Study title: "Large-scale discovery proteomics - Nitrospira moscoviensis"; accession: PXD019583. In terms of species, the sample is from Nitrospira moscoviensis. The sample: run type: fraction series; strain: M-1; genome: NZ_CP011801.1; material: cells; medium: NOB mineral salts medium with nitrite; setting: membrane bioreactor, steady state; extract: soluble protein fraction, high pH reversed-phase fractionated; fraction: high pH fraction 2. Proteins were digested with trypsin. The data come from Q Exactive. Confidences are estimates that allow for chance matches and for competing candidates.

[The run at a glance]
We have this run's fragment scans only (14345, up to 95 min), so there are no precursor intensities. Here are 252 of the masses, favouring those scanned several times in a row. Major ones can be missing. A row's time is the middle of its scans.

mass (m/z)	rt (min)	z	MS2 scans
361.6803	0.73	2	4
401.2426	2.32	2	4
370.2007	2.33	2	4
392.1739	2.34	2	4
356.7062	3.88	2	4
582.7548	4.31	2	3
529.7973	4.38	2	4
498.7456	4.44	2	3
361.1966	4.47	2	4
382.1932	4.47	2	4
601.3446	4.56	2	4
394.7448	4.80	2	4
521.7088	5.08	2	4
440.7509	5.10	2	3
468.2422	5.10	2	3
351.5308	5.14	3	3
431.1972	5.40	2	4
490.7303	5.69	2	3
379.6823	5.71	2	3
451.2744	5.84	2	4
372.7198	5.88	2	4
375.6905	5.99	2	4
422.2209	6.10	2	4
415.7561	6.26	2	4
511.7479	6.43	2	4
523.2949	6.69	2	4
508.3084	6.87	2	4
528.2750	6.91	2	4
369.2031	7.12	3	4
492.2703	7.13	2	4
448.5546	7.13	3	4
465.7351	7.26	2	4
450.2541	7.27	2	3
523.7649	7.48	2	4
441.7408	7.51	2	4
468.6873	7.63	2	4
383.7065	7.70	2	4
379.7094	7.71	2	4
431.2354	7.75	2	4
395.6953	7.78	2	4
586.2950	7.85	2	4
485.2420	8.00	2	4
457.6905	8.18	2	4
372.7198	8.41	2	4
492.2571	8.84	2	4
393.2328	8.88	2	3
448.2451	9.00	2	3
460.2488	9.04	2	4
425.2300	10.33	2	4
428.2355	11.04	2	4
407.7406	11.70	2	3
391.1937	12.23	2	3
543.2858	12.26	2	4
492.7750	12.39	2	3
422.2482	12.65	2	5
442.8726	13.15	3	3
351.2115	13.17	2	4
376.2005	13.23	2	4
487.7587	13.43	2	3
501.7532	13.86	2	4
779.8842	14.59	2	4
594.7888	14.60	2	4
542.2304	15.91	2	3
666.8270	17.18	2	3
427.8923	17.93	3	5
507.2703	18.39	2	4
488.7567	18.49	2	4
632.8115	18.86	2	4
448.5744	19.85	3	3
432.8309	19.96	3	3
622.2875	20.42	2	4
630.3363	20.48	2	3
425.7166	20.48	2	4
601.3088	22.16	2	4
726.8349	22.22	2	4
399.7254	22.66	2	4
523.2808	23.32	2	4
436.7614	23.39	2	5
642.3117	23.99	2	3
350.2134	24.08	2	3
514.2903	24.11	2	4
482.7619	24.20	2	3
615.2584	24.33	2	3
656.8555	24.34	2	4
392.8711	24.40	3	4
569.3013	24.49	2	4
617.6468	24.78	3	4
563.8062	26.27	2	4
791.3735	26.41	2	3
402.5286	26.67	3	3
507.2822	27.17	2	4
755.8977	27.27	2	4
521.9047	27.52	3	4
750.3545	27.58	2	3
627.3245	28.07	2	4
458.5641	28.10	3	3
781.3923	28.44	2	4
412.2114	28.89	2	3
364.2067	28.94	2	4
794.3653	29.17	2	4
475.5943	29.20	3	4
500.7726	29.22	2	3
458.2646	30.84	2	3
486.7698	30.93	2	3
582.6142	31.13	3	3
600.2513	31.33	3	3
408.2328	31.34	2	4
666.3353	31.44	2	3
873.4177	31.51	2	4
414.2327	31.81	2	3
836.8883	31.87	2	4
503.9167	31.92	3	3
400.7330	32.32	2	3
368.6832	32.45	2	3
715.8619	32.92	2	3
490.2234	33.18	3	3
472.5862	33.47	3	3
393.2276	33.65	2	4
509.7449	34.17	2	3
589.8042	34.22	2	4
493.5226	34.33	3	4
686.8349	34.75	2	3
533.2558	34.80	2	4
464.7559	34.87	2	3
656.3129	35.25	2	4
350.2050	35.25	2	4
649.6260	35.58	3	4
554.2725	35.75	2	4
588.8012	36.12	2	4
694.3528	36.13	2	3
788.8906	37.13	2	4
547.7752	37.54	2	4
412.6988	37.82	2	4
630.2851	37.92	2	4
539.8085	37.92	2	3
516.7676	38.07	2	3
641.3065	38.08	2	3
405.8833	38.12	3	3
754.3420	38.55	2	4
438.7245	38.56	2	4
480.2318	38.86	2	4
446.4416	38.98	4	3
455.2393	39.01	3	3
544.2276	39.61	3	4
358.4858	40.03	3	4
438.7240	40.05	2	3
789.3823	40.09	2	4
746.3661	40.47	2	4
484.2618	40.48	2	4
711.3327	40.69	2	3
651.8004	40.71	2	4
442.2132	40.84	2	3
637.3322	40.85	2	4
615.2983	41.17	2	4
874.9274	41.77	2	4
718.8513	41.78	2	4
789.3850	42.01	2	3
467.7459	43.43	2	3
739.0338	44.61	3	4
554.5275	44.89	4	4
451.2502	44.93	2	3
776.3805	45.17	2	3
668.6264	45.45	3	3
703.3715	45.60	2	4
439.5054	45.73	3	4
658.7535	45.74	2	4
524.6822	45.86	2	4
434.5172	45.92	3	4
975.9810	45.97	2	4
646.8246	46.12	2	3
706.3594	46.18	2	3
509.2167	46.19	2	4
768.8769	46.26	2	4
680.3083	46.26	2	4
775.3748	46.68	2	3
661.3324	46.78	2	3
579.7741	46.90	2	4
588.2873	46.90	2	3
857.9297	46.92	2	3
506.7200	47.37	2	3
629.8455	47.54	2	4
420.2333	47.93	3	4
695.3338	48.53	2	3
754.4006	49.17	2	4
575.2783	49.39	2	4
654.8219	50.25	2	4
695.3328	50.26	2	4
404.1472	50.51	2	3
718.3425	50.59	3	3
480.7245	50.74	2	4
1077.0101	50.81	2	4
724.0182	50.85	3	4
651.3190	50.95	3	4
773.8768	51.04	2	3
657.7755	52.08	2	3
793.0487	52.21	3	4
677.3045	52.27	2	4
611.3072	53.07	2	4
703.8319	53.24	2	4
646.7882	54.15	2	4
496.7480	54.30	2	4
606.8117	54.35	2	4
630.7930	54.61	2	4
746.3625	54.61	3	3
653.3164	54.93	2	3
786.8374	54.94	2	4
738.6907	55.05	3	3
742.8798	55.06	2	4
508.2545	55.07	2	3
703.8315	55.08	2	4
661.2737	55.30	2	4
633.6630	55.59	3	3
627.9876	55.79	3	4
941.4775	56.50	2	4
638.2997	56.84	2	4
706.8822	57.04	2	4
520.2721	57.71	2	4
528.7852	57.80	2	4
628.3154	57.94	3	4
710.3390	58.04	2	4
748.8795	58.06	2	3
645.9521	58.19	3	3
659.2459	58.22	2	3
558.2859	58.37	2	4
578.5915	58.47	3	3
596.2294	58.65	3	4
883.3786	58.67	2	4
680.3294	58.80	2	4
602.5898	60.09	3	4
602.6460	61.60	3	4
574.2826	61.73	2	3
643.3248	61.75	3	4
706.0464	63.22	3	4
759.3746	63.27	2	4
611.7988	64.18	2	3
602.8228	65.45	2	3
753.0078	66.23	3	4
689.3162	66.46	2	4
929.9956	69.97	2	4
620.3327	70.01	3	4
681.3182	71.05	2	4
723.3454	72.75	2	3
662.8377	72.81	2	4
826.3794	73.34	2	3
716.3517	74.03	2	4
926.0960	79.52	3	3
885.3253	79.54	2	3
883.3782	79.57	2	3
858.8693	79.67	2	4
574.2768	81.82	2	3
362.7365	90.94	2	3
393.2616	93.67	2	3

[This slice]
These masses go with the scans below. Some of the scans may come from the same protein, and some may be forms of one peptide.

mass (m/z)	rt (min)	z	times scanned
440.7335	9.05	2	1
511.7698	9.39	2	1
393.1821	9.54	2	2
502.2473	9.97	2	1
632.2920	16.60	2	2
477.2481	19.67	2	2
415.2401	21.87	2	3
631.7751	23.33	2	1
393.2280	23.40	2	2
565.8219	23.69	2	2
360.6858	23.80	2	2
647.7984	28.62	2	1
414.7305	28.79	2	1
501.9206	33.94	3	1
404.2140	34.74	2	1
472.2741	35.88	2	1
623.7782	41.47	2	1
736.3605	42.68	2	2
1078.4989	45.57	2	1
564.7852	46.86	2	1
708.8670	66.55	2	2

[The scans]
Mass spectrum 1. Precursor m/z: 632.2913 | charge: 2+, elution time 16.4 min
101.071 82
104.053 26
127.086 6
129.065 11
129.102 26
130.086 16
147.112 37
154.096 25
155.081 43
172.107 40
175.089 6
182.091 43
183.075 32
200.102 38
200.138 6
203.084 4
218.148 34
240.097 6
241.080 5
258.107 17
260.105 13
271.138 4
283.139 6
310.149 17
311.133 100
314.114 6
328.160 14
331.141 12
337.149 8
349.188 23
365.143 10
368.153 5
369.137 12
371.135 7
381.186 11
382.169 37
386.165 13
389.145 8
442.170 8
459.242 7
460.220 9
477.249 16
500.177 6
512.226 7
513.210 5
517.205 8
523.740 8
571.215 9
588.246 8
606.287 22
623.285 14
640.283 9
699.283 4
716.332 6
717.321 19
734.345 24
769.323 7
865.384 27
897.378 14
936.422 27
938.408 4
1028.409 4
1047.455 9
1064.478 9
Labelled peaks: 147.112 [y1] | 218.148 [y2] | 349.188 [y3] | 477.249 [y4] | 606.287 [y5] | 734.345 [y6] | 865.384 [y7] | 936.422 [y8] | 1064.478 [y9] | 200.102 [b2] | 328.160 [b3] | 129.102 [y1-H2O] | 130.086 [y1-NH3] | 200.138 [y2-H2O] | 460.220 [y4-NH3] | 716.332 [y6-H2O] | 717.321 [y6-NH3] | 1047.455 [y9-NH3] | 523.740 [y9-H2O++] | 182.091 [b2-H2O] | 183.075 [b2-NH3] | 310.149 [b3-H2O] | 311.133 [b3-NH3] | 381.186 [b4-H2O] | 382.169 [b4-NH3] | 512.226 [b5-H2O] | 513.210 [b5-NH3] | 640.283 [b6-H2O] | 769.323 [b7-H2O] | 897.378 [b8-H2O] | 101.071 [a1] | 172.107 [a2] | 623.285 [precursor-H2O++] | 175.089 [AM-CO internal] | 203.084 [AM internal] | 240.097 [QE-H2O internal] | 258.107 [QE internal] | 260.105 [MQ internal] | 271.138 [AQA internal] | 331.141 [QAM internal] | 368.153 [QEQ-H2O internal] | 371.135 [MQE-H2O internal] | 386.165 [QEQ internal] | 389.145 [MQE internal] | 517.205 [MQEQ internal] | 104.053 [Imm-M]
Top hit: QAQAMQEQMAK (confidence 0.99)
From: Nucleoid-associated protein NITMOv2_0205 (ybaB, A0A0K2G6T8)

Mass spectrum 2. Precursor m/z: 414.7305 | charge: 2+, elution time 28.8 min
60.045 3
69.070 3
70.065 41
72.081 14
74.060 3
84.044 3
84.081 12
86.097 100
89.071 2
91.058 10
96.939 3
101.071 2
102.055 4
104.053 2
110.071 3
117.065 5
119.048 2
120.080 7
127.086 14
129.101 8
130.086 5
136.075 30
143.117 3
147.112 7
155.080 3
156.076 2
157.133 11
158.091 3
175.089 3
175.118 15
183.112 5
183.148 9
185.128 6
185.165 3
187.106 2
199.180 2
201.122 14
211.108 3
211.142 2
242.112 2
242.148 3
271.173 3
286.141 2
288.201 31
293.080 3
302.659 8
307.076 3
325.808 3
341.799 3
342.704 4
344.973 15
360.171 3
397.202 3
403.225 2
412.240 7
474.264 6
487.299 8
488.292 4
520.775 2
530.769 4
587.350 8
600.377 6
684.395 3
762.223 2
Labelled peaks: 175.118 [y1] | 288.201 [y2] | 403.225 [y3] | 474.264 [y4] | 587.350 [y5] | 684.395 [y6] | 342.704 [y6++] | 242.112 [b3] | 158.091 [y1-NH3] | 271.173 [y2-NH3] | 60.045 [a1] | 117.065 [a2] | 127.086 [GP-CO internal] | 155.080 [GP internal] | 157.133 [LA-CO internal] | 183.148 [PL-CO internal] | 185.128 [LA internal] | 211.142 [PL internal] | 70.065 [Imm-P] | 86.097 [Imm-L/I]
Top hit: SGPLADIR (confidence 0.99)
From: Plastocyanin-like domain-containing protein (NITMOv2_4529, A0A0K2GIY6)

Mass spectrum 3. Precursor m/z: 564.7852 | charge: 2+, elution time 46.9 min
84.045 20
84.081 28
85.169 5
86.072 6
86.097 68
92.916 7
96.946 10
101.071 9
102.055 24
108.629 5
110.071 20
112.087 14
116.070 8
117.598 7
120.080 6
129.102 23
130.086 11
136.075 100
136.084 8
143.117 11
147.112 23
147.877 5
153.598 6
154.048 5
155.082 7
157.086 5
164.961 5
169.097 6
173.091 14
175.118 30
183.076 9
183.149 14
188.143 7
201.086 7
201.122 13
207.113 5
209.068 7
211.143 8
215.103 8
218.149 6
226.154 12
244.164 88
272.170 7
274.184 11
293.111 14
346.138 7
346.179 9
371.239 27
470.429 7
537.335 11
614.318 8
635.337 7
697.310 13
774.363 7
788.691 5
Labelled peaks: no ion series assigned
Top hit: no peptide assigned

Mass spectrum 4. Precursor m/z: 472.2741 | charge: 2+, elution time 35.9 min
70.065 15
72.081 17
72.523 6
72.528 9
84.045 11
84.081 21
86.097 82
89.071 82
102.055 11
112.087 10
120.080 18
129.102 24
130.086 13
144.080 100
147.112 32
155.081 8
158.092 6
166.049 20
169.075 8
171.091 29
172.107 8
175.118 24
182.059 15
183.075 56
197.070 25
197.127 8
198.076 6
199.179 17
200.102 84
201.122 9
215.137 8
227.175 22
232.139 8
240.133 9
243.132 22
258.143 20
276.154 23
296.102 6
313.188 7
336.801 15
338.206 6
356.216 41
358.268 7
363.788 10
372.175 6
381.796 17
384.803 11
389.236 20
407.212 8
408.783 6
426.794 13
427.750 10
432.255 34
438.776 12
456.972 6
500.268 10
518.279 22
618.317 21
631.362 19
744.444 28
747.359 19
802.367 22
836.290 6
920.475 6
Labelled peaks: 147.112 [y1] | 276.154 [y2] | 389.236 [y3] | 518.279 [y4] | 631.362 [y5] | 744.444 [y6] | 200.102 [b2] | 313.188 [b3] | 129.102 [y1-H2O] | 130.086 [y1-NH3] | 258.143 [y2-H2O] | 500.268 [y4-H2O] | 427.750 [y7-H2O++] | 183.075 [b2-NH3] | 172.107 [a2] | 338.206 [LIE-H2O internal] | 356.216 [LIE internal] | 372.175 [EIE internal] | 84.045 [Imm-E-H2O] | 84.081 [Imm-K-NH3] | 86.097 [Imm-L/I] | 102.055 [Imm-E]
Top hit: AQLIEIEK (confidence 0.99)
From: TonB C-terminal domain-containing protein (NITMOv2_4545, A0A0K2GJ92)

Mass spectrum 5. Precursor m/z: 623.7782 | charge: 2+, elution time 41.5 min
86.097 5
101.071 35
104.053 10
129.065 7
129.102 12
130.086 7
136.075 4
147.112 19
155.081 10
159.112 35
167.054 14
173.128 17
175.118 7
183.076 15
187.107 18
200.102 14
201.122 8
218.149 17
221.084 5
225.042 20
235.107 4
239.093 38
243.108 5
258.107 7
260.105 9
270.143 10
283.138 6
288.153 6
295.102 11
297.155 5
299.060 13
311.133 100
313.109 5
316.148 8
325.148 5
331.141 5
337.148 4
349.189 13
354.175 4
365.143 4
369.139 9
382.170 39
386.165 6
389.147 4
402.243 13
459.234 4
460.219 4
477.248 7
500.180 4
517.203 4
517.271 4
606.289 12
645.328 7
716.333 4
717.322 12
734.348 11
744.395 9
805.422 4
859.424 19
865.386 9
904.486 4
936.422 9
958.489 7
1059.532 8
Relative to scan 1, the neutral mass is about 17.03 Da lighter. The peaks in common include scan 1's y1, y2, y3, y4, y5, y6, y7 and y8. Shifted by that mass: that scan's b2 to 183.076, b3 to 311.133.
Labelled peaks: 147.112 [y1] | 218.149 [y2] | 349.189 [y3] | 477.248 [y4] | 606.289 [y5] | 734.348 [y6] | 865.386 [y7] | 936.422 [y8] | 183.076 [b2] | 311.133 [b3] | 382.170 [b4] | 129.102 [y1-H2O] | 130.086 [y1-NH3] | 201.122 [y2-NH3] | 459.234 [y4-H2O] | 460.219 [y4-NH3] | 716.333 [y6-H2O] | 717.322 [y6-NH3] | 365.143 [b4-NH3] | 155.081 [a2] | 283.138 [a3] | 354.175 [a4] | 200.102 [AQ internal] | 258.107 [QE internal] | 260.105 [MQ internal] | 331.141 [QAM internal] | 386.165 [QEQ internal] | 389.147 [MQE internal] | 517.203 [MQEQ internal] | 101.071 [Imm-Q] | 104.053 [Imm-M]
Top hit: [Gln->pyro-Glu]-QAQAMQEQMAK (confidence 0.99)
From: Nucleoid-associated protein NITMOv2_0205 (ybaB, A0A0K2G6T8)
Another precursor seems to contribute: SVTVDVQDGGLR (2+), giving 175.118 [y1] | 187.107 [b2] | 288.153 [b3] | 402.243 [y4] | 517.271 [y5] | 645.328 [y6] | 744.395 [y7] | 859.424 [y8] | 958.489 [y9] | 1059.532 [y10]

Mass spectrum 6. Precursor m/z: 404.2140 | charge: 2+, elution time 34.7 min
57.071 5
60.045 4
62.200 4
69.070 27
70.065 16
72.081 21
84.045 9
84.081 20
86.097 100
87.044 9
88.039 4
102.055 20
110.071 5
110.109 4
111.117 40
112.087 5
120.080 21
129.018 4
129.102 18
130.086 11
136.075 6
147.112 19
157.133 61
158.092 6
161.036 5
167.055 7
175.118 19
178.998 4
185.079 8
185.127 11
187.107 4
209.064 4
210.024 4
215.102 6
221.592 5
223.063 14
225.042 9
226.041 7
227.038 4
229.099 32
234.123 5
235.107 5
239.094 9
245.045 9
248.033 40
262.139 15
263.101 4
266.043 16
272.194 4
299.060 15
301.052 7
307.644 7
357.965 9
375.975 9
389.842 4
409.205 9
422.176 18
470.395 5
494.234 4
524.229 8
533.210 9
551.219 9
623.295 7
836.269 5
Labelled peaks: 147.112 [y1] | 262.139 [y2] | 409.205 [y3] | 524.229 [y4] | 623.295 [y5] | 185.127 [b2] | 129.102 [y1-H2O] | 130.086 [y1-NH3] | 157.133 [a2] | 72.081 [Imm-V] | 84.081 [Imm-K-NH3] | 86.097 [Imm-L/I] | 88.039 [Imm-D] | 120.080 [Imm-F]
Top hit: AIVDFDK (confidence 0.98)
From: Membrane-bound lytic murein transglycosylase C (mltC, A0A0K2GB66)

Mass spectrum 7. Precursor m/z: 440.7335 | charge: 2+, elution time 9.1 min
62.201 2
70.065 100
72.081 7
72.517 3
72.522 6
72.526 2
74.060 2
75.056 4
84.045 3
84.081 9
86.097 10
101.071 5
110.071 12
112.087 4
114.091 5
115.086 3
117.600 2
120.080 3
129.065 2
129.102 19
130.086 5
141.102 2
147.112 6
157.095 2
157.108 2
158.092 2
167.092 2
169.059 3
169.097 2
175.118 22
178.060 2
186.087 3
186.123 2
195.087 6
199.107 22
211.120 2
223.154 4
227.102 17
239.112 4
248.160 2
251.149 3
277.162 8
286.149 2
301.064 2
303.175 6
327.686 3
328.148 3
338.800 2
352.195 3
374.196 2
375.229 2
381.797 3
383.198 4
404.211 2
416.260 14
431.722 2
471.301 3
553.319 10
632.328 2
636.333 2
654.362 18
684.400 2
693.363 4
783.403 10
Labelled peaks: 175.118 [y1] | 303.175 [y2] | 416.260 [y3] | 553.319 [y4] | 277.162 [y4++] | 654.362 [y5] | 327.686 [y5++] | 783.403 [y6] | 227.102 [b2] | 328.148 [b3] | 157.108 [y1-H2O] | 158.092 [y1-NH3] | 286.149 [y2-NH3] | 383.198 [y6-H2O++] | 199.107 [a2] | 431.722 [precursor-H2O++] | 211.120 [TH-CO internal] | 223.154 [HL-CO internal] | 239.112 [TH internal] | 251.149 [HL internal] | 352.195 [THL internal] | 70.065 [Imm-P] | 74.060 [Imm-T] | 84.045 [Imm-E-H2O] | 86.097 [Imm-L/I] | 101.071 [Imm-Q] | 110.071 [Imm-H] | 112.087 [Imm-R-NH3]
Top hit: PETHLQR (confidence 0.99)
From: histidine kinase (NITMOv2_0569, A0A0K2G7U8)

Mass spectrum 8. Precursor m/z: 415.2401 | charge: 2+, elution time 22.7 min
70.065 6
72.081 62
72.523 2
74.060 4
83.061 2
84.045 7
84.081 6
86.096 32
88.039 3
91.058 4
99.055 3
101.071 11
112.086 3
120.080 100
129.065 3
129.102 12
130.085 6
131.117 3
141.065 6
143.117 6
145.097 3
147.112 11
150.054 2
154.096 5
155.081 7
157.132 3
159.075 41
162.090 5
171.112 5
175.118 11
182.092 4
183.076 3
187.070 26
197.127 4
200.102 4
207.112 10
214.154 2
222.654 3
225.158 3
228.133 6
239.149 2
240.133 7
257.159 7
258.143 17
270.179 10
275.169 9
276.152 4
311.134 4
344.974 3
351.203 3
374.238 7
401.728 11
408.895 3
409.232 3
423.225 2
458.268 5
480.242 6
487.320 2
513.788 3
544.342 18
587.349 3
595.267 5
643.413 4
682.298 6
Labelled peaks: 147.112 [y1] | 275.169 [y2] | 374.238 [y3] | 487.320 [y4] | 544.342 [y5] | 643.413 [y6] | 187.070 [b2] | 129.102 [y1-H2O] | 130.085 [y1-NH3] | 257.159 [y2-H2O] | 88.039 [a1] | 159.075 [a2] | 258.143 [a3] | 143.117 [AV-CO internal] | 171.112 [AV internal] | 228.133 [VQ internal] | 270.179 [VGL internal] | 72.081 [Imm-V] | 84.045 [Imm-Q-NH3] | 84.081 [Imm-K-NH3] | 86.096 [Imm-L/I] | 101.071 [Imm-Q]
Top hit: DAVGLVQK (confidence 0.99)
From: Malonyl CoA-acyl carrier protein transacylase (fabD, A0A0K2G8B4)

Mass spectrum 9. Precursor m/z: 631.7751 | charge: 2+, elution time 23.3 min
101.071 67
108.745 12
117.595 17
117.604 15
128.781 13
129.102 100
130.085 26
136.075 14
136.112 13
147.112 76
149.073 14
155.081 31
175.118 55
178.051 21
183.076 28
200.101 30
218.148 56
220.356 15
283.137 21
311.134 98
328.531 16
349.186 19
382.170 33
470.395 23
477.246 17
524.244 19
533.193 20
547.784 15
Relative to scan 5, this peptide measures about 15.99 Da heavier. Shared peaks include that scan's b2, b3, b4, y1, y2, y3 and y4.
Labelled peaks: 147.112 [y1] | 218.148 [y2] | 349.186 [y3] | 477.246 [y4] | 183.076 [b2] | 311.134 [b3] | 382.170 [b4] | 129.102 [y1-H2O] | 130.085 [y1-NH3] | 155.081 [a2] | 283.137 [a3] | 200.101 [AQ internal] | 101.071 [Imm-Q]
Top hit: [Gln->pyro-Glu]-QAQAM[Oxidation]QEQMAK (confidence 0.99)
From: Nucleoid-associated protein NITMOv2_0205 (ybaB, A0A0K2G6T8)

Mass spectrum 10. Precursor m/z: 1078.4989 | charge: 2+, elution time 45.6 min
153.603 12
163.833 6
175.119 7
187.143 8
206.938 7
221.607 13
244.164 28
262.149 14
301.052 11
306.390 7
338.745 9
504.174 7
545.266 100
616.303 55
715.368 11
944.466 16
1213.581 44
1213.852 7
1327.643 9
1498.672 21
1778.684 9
Labelled peaks: 175.119 [y1] | 262.149 [y2] | 545.266 [y5] | 616.303 [y6] | 715.368 [y7] | 944.466 [y9] | 1213.581 [y12] | 1327.643 [y13] | 1498.672 [y15]
Top hit: DSLGANVGNNPGDQTVAPGESR picked at isotope +1 (confidence 0.90)
From: Plastocyanin-like domain-containing protein (NITMOv2_4529, A0A0K2GIY6)

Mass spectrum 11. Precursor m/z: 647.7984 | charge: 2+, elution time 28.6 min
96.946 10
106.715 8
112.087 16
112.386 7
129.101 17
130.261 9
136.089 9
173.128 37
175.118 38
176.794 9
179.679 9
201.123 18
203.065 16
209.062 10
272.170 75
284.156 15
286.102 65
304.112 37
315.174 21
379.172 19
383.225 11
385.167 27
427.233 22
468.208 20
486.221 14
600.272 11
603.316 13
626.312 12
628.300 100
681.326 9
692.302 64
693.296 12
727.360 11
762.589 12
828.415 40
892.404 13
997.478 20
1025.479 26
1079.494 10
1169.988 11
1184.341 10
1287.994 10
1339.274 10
Labelled peaks: 175.118 [y1] | 379.172 [y3] | 692.302 [y6] | 892.404 [y8] | 203.065 [b2] | 304.112 [b3] | 315.174 [y3-CH4SO] | 628.300 [y6-CH4SO] | 828.415 [y8-CH4SO] | 286.102 [b3-H2O] | 385.167 [b4-H2O] | 486.221 [b5-H2O] | 112.087 [Imm-R-NH3]
Top hit: SDTVTVPTDGM[Oxidation]R (confidence 0.99)
From: L-allo-threonine aldolase (ltaA, A0A0K2GAZ3)

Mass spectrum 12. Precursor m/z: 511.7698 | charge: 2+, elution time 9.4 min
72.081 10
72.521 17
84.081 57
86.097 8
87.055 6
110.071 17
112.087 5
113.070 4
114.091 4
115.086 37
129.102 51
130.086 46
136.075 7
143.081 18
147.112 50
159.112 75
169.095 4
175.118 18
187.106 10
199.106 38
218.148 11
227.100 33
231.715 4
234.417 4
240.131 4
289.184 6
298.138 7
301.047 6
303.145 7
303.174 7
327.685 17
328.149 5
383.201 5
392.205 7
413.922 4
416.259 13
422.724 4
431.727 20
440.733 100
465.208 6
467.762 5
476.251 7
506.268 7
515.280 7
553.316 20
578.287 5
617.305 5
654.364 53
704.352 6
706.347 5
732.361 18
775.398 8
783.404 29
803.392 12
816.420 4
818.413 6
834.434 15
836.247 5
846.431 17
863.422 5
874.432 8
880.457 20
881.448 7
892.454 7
Compared with scan 7, the neutral mass is about 142.07 Da heavier. Recurring here: that scan's y1, y2, y3, y4, y5, y5++ and y6.
Labelled peaks: 175.118 [y1] | 303.174 [y2] | 416.259 [y3] | 553.316 [y4] | 654.364 [y5] | 327.685 [y5++] | 783.404 [y6] | 392.205 [y6++] | 880.457 [y7] | 440.733 [y7++] | 476.251 [y8++] | 143.081 [b2] | 240.131 [b3] | 383.201 [y6-H2O++] | 863.422 [y7-NH3] | 431.727 [y7-H2O++] | 115.086 [a2] | 298.138 [APE internal] | 328.149 [PET internal] | 465.208 [PETH internal] | 578.287 [PETHL internal] | 706.347 [PETHLQ internal] | 86.097 [Imm-L/I] | 110.071 [Imm-H] | 112.087 [Imm-R-NH3]
Top hit: AAPETHLQR (confidence 0.99)
From: histidine kinase (NITMOv2_0569, A0A0K2G7U8)
Another precursor seems to contribute: SVYRPEAAK (2+), giving 147.112 [y1] | 187.106 [b2] | 218.148 [y2] | 289.184 [y3] | 506.268 [b4] | 515.280 [y5] | 732.361 [b6] | 874.432 [b8]

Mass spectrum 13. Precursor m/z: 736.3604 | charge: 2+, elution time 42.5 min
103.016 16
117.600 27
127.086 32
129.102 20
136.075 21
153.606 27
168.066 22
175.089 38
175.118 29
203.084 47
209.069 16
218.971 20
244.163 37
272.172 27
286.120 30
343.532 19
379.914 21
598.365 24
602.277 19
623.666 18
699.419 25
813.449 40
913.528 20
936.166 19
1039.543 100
Labelled peaks: 175.118 [y1] | 272.172 [y2] | 598.365 [y5] | 699.419 [y6] | 813.449 [y7] | 1039.543 [y9] | 203.084 [b2] | 286.120 [b3-H2O] | 175.089 [a2]
Top hit: AMTEPENTVLNPR (confidence 0.99)
From: Plastocyanin-like domain-containing protein (NITMOv2_4529, A0A0K2GIY6)

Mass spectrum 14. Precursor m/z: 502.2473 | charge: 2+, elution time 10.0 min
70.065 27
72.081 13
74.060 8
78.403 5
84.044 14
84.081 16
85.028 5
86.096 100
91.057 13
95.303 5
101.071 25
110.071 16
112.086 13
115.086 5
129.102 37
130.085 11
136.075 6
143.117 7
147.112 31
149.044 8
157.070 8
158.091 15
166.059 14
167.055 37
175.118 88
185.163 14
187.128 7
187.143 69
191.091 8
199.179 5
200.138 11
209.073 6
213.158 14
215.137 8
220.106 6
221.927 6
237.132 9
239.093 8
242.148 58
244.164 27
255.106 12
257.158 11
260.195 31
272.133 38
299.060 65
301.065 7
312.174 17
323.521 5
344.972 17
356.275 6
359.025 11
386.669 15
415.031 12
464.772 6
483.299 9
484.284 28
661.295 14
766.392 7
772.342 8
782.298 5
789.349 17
Labelled peaks: 175.118 [y1] | 312.174 [y2] | 661.295 [y5] | 789.349 [y6] | 215.137 [b2] | 158.091 [y1-NH3] | 772.342 [y6-NH3] | 386.669 [y6-NH3++] | 74.060 [a1] | 187.143 [a2] | 84.044 [Imm-E-H2O] | 86.096 [Imm-L/I] | 101.071 [Imm-Q] | 110.071 [Imm-H] | 112.086 [Imm-R-NH3] | 136.075 [Imm-Y]
Top hit: TIQGYEHR (confidence 0.90)
From: Plastocyanin-like domain-containing protein (NITMOv2_4529, A0A0K2GIY6)

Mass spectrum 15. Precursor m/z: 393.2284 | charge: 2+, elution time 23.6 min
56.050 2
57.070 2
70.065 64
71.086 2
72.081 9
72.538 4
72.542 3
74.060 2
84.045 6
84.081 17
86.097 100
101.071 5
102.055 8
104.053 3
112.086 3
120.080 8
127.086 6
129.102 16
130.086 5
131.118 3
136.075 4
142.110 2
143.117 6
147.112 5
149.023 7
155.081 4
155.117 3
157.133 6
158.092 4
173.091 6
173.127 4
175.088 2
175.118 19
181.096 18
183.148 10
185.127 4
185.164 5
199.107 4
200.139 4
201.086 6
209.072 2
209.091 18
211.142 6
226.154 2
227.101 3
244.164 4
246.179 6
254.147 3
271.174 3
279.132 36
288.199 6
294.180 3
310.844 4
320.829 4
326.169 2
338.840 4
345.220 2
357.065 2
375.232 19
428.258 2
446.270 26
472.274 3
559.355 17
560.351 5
Labelled peaks: 175.118 [y1] | 288.199 [y2] | 375.232 [y3] | 446.270 [y4] | 559.355 [y5] | 227.101 [b2] | 158.092 [y1-NH3] | 271.174 [y2-NH3] | 428.258 [y4-H2O] | 209.091 [b2-H2O] | 102.055 [a1] | 199.107 [a2] | 157.133 [LA-CO internal] | 183.148 [PL-CO internal] | 185.127 [LA internal] | 211.142 [PL internal] | 70.065 [Imm-P] | 84.045 [Imm-E-H2O] | 86.097 [Imm-L/I] | 112.086 [Imm-R-NH3]
Top hit: EPLASIR (confidence 0.90)
From: histidine kinase (NITMOv2_0569, A0A0K2G7U8)

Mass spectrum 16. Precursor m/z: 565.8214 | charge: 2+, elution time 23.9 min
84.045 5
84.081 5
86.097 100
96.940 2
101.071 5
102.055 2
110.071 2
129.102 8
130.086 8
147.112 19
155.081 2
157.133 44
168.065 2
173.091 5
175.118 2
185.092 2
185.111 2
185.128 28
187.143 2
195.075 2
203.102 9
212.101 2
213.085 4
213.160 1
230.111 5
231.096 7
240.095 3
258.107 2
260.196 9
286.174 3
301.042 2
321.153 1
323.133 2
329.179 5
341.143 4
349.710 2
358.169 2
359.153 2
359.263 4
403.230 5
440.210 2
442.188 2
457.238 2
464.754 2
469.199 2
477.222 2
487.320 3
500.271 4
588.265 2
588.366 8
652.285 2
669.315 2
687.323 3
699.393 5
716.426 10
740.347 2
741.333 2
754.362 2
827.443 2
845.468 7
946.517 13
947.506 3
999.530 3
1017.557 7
Labelled peaks: 147.112 [y1] | 260.196 [y2] | 359.263 [y3] | 487.320 [y4] | 588.366 [y5] | 716.426 [y6] | 845.468 [y7] | 946.517 [y8] | 1017.557 [y9] | 185.128 [b2] | 286.174 [b3] | 129.102 [y1-H2O] | 130.086 [y1-NH3] | 349.710 [y6-H2O++] | 464.754 [y8-H2O++] | 500.271 [y9-H2O++] | 754.362 [b7-H2O] | 157.133 [a2] | 155.081 [AT-H2O internal] | 173.091 [AT internal] | 203.102 [TE-CO internal] | 212.101 [QT-H2O internal] | 213.085 [TE-H2O internal] | 213.160 [VI internal] | 230.111 [QT internal] | 231.096 [TE internal] | 240.095 [EQ-H2O internal] | 258.107 [EQ internal] | 329.179 [TQV internal] | 341.143 [TEQ-H2O internal] | 358.169 [QTQ internal] | 359.153 [TEQ internal] | 457.238 [QTQV internal] | 84.045 [Imm-E-H2O] | 84.081 [Imm-K-NH3] | 86.097 [Imm-L/I] | 101.071 [Imm-Q] | 102.055 [Imm-E]
Top hit: IATEQTQVIK (confidence 0.99)
From: ABC transporter related protein (NITMOv2_3508, A0A0K2GG29)

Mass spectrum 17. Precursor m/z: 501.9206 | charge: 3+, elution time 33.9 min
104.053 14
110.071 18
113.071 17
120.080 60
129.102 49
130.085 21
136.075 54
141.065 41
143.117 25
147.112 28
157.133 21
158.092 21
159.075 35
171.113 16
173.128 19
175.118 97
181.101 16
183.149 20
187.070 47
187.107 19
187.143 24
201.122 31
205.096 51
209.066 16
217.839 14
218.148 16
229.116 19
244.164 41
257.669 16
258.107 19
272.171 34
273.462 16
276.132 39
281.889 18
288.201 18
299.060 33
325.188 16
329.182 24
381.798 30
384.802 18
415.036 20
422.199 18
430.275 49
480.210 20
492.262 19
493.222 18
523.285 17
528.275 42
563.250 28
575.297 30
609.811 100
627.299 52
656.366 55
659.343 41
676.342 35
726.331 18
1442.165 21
Labelled peaks: 175.118 [y1] | 288.201 [y2] | 430.275 [y4] | 656.366 [y6] | 528.275 [y9++] | 609.811 [y10++] | 659.343 [y11++] | 187.070 [b2] | 158.092 [y1-NH3] | 159.075 [a2] | 563.250 [YQRD internal] | 136.075 [Imm-Y]
Top hit: ADVYQRDPEAAIR (confidence 0.99)
From: Membrane-bound lytic murein transglycosylase C (mltC, A0A0K2GB66)

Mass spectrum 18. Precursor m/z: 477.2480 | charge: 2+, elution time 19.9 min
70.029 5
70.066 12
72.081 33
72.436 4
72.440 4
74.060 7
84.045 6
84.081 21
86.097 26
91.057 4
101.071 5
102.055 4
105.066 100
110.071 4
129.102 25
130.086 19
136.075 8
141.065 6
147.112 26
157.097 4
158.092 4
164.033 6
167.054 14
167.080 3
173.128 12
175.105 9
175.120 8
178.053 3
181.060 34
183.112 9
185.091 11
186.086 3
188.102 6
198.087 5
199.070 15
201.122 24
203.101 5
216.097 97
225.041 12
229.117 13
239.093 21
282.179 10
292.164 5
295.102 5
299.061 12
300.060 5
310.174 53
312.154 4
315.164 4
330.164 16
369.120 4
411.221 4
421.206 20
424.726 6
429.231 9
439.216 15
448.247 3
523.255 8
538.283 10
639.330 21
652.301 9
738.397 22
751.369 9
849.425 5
Labelled peaks: 147.112 [y1] | 310.174 [y2] | 439.216 [y3] | 538.283 [y4] | 639.330 [y5] | 738.397 [y6] | 216.097 [b2] | 315.164 [b3] | 129.102 [y1-H2O] | 130.086 [y1-NH3] | 292.164 [y2-H2O] | 421.206 [y3-H2O] | 849.425 [y7-NH3] | 424.726 [y7-H2O++] | 198.087 [b2-H2O] | 199.070 [b2-NH3] | 188.102 [a2] | 173.128 [VT-CO internal] | 183.112 [VT-H2O internal] | 201.122 [VT internal] | 229.117 [VE internal] | 312.154 [TVE-H2O internal] | 330.164 [TVE internal] | 429.231 [VTVE internal] | 72.081 [Imm-V] | 74.060 [Imm-T] | 84.045 [Imm-E-H2O] | 84.081 [Imm-K-NH3] | 101.071 [Imm-Q] | 102.055 [Imm-E] | 136.075 [Imm-Y]
Top hit: SQVTVEYK (confidence 0.99)
From: S-adenosylmethionine synthase (metK, A0A0K2G880)

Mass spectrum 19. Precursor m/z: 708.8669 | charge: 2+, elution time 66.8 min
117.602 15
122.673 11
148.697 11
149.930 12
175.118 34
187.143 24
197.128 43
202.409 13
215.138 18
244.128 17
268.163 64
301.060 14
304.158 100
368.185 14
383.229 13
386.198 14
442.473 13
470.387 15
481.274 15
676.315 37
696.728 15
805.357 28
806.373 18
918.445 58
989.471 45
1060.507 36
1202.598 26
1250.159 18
Labelled peaks: 175.118 [y1] | 304.158 [y2] | 676.315 [y6] | 805.357 [y7] | 918.445 [y8] | 989.471 [y9] | 1060.507 [y10] | 1202.598 [y12] | 215.138 [b2] | 197.128 [b2-H2O] | 268.163 [b3-H2O] | 481.274 [b6-H2O] | 187.143 [a2] | 244.128 [TAA internal]
Top hit: LTAAAALESIGDER (confidence 0.99)
From: HEAT repeat domain-containing protein (NITMOv2_1179, A0A0K2G9J4)

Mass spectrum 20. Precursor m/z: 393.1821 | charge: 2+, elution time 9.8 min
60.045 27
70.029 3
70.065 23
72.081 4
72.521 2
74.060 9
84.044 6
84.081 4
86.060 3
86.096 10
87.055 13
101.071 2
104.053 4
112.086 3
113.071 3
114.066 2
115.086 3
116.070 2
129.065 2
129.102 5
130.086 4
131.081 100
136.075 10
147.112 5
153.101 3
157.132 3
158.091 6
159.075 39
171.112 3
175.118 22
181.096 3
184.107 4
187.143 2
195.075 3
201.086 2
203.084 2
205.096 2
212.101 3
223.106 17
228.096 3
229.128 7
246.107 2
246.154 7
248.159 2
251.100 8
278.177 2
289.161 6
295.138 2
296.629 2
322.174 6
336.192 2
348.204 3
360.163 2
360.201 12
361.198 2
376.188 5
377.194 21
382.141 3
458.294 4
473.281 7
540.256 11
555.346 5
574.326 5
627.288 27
Labelled peaks: 175.118 [y1] | 246.154 [y2] | 377.194 [y3] | 540.256 [y4] | 627.288 [y5] | 159.075 [b2] | 246.107 [b3] | 158.091 [y1-NH3] | 229.128 [y2-NH3] | 228.096 [b3-H2O] | 60.045 [a1] | 131.081 [a2] | 203.084 [MA internal] | 223.106 [SY-CO internal] | 251.100 [SY internal] | 382.141 [SYM internal] | 104.053 [Imm-M] | 112.086 [Imm-R-NH3] | 136.075 [Imm-Y]
Top hit: SASYMAR (confidence 0.99)
From: S-adenosylmethionine synthase (metK, A0A0K2G880)

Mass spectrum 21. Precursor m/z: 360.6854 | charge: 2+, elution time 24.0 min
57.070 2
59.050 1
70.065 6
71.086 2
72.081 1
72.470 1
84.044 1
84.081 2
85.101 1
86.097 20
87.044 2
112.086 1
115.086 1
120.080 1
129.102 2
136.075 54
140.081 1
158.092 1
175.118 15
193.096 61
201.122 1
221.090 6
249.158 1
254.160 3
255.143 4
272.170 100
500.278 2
Labelled peaks: no ion series assigned
Top hit: no peptide assigned

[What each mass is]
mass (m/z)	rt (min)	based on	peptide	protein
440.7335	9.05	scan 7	PETHLQR	histidine kinase (A0A0K2G7U8)
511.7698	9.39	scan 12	AAPETHLQR	histidine kinase (A0A0K2G7U8)
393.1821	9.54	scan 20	SASYMAR	metK
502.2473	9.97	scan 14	TIQGYEHR	Plastocyanin-like domain-containing protein (A0A0K2GIY6)
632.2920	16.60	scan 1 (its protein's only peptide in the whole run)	QAQAMQEQMAK	ybaB (rests on one peptide)
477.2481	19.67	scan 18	SQVTVEYK	metK
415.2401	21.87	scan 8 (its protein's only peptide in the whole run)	DAVGLVQK	fabD (rests on one peptide)
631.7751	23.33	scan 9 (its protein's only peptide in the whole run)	[Gln->pyro-Glu]-QAQAM[Oxidation]QEQMAK	ybaB (rests on one peptide)
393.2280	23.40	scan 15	EPLASIR	histidine kinase (A0A0K2G7U8)
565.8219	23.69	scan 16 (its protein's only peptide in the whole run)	IATEQTQVIK	ABC transporter related protein (A0A0K2GG29) (rests on one peptide)
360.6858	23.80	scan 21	no label	-
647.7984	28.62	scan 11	SDTVTVPTDGM[Oxidation]R	ltaA
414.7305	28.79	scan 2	SGPLADIR	Plastocyanin-like domain-containing protein (A0A0K2GIY6)
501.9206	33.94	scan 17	ADVYQRDPEAAIR	mltC
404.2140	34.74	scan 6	AIVDFDK	mltC
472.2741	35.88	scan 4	AQLIEIEK	TonB C-terminal domain-containing protein (A0A0K2GJ92)
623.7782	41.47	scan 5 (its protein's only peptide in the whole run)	[Gln->pyro-Glu]-QAQAMQEQMAK	ybaB (rests on one peptide)
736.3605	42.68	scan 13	AMTEPENTVLNPR	Plastocyanin-like domain-containing protein (A0A0K2GIY6)
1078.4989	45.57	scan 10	DSLGANVGNNPGDQTVAPGESR picked at isotope +1	Plastocyanin-like domain-containing protein (A0A0K2GIY6)
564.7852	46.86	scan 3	no label	-
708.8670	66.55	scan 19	LTAAAALESIGDER	HEAT repeat domain-containing protein (A0A0K2G9J4)

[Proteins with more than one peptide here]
- Scans 2, 10, 13 and 14: 4 peptides of Plastocyanin-like domain-containing protein (NITMOv2_4529, A0A0K2GIY6). These scans cover residues 635-647, 978-985, 1316-1337 and 1405-1412 of its 1610 residues.
- Scans 6 and 17: 2 peptides of Membrane-bound lytic murein transglycosylase C (mltC, A0A0K2GB66). These scans cover residues 56-68 and 116-122 of its 410 residues.
- Scans 7, 12 and 15: 3 peptides of histidine kinase (NITMOv2_0569, A0A0K2G7U8). These scans cover residues 31-39 and 405-411 of its 627 residues.
- Scans 18 and 20: 2 peptides of S-adenosylmethionine synthase (metK, A0A0K2G880). These scans cover residues 163-170 and 271-277 of its 382 residues.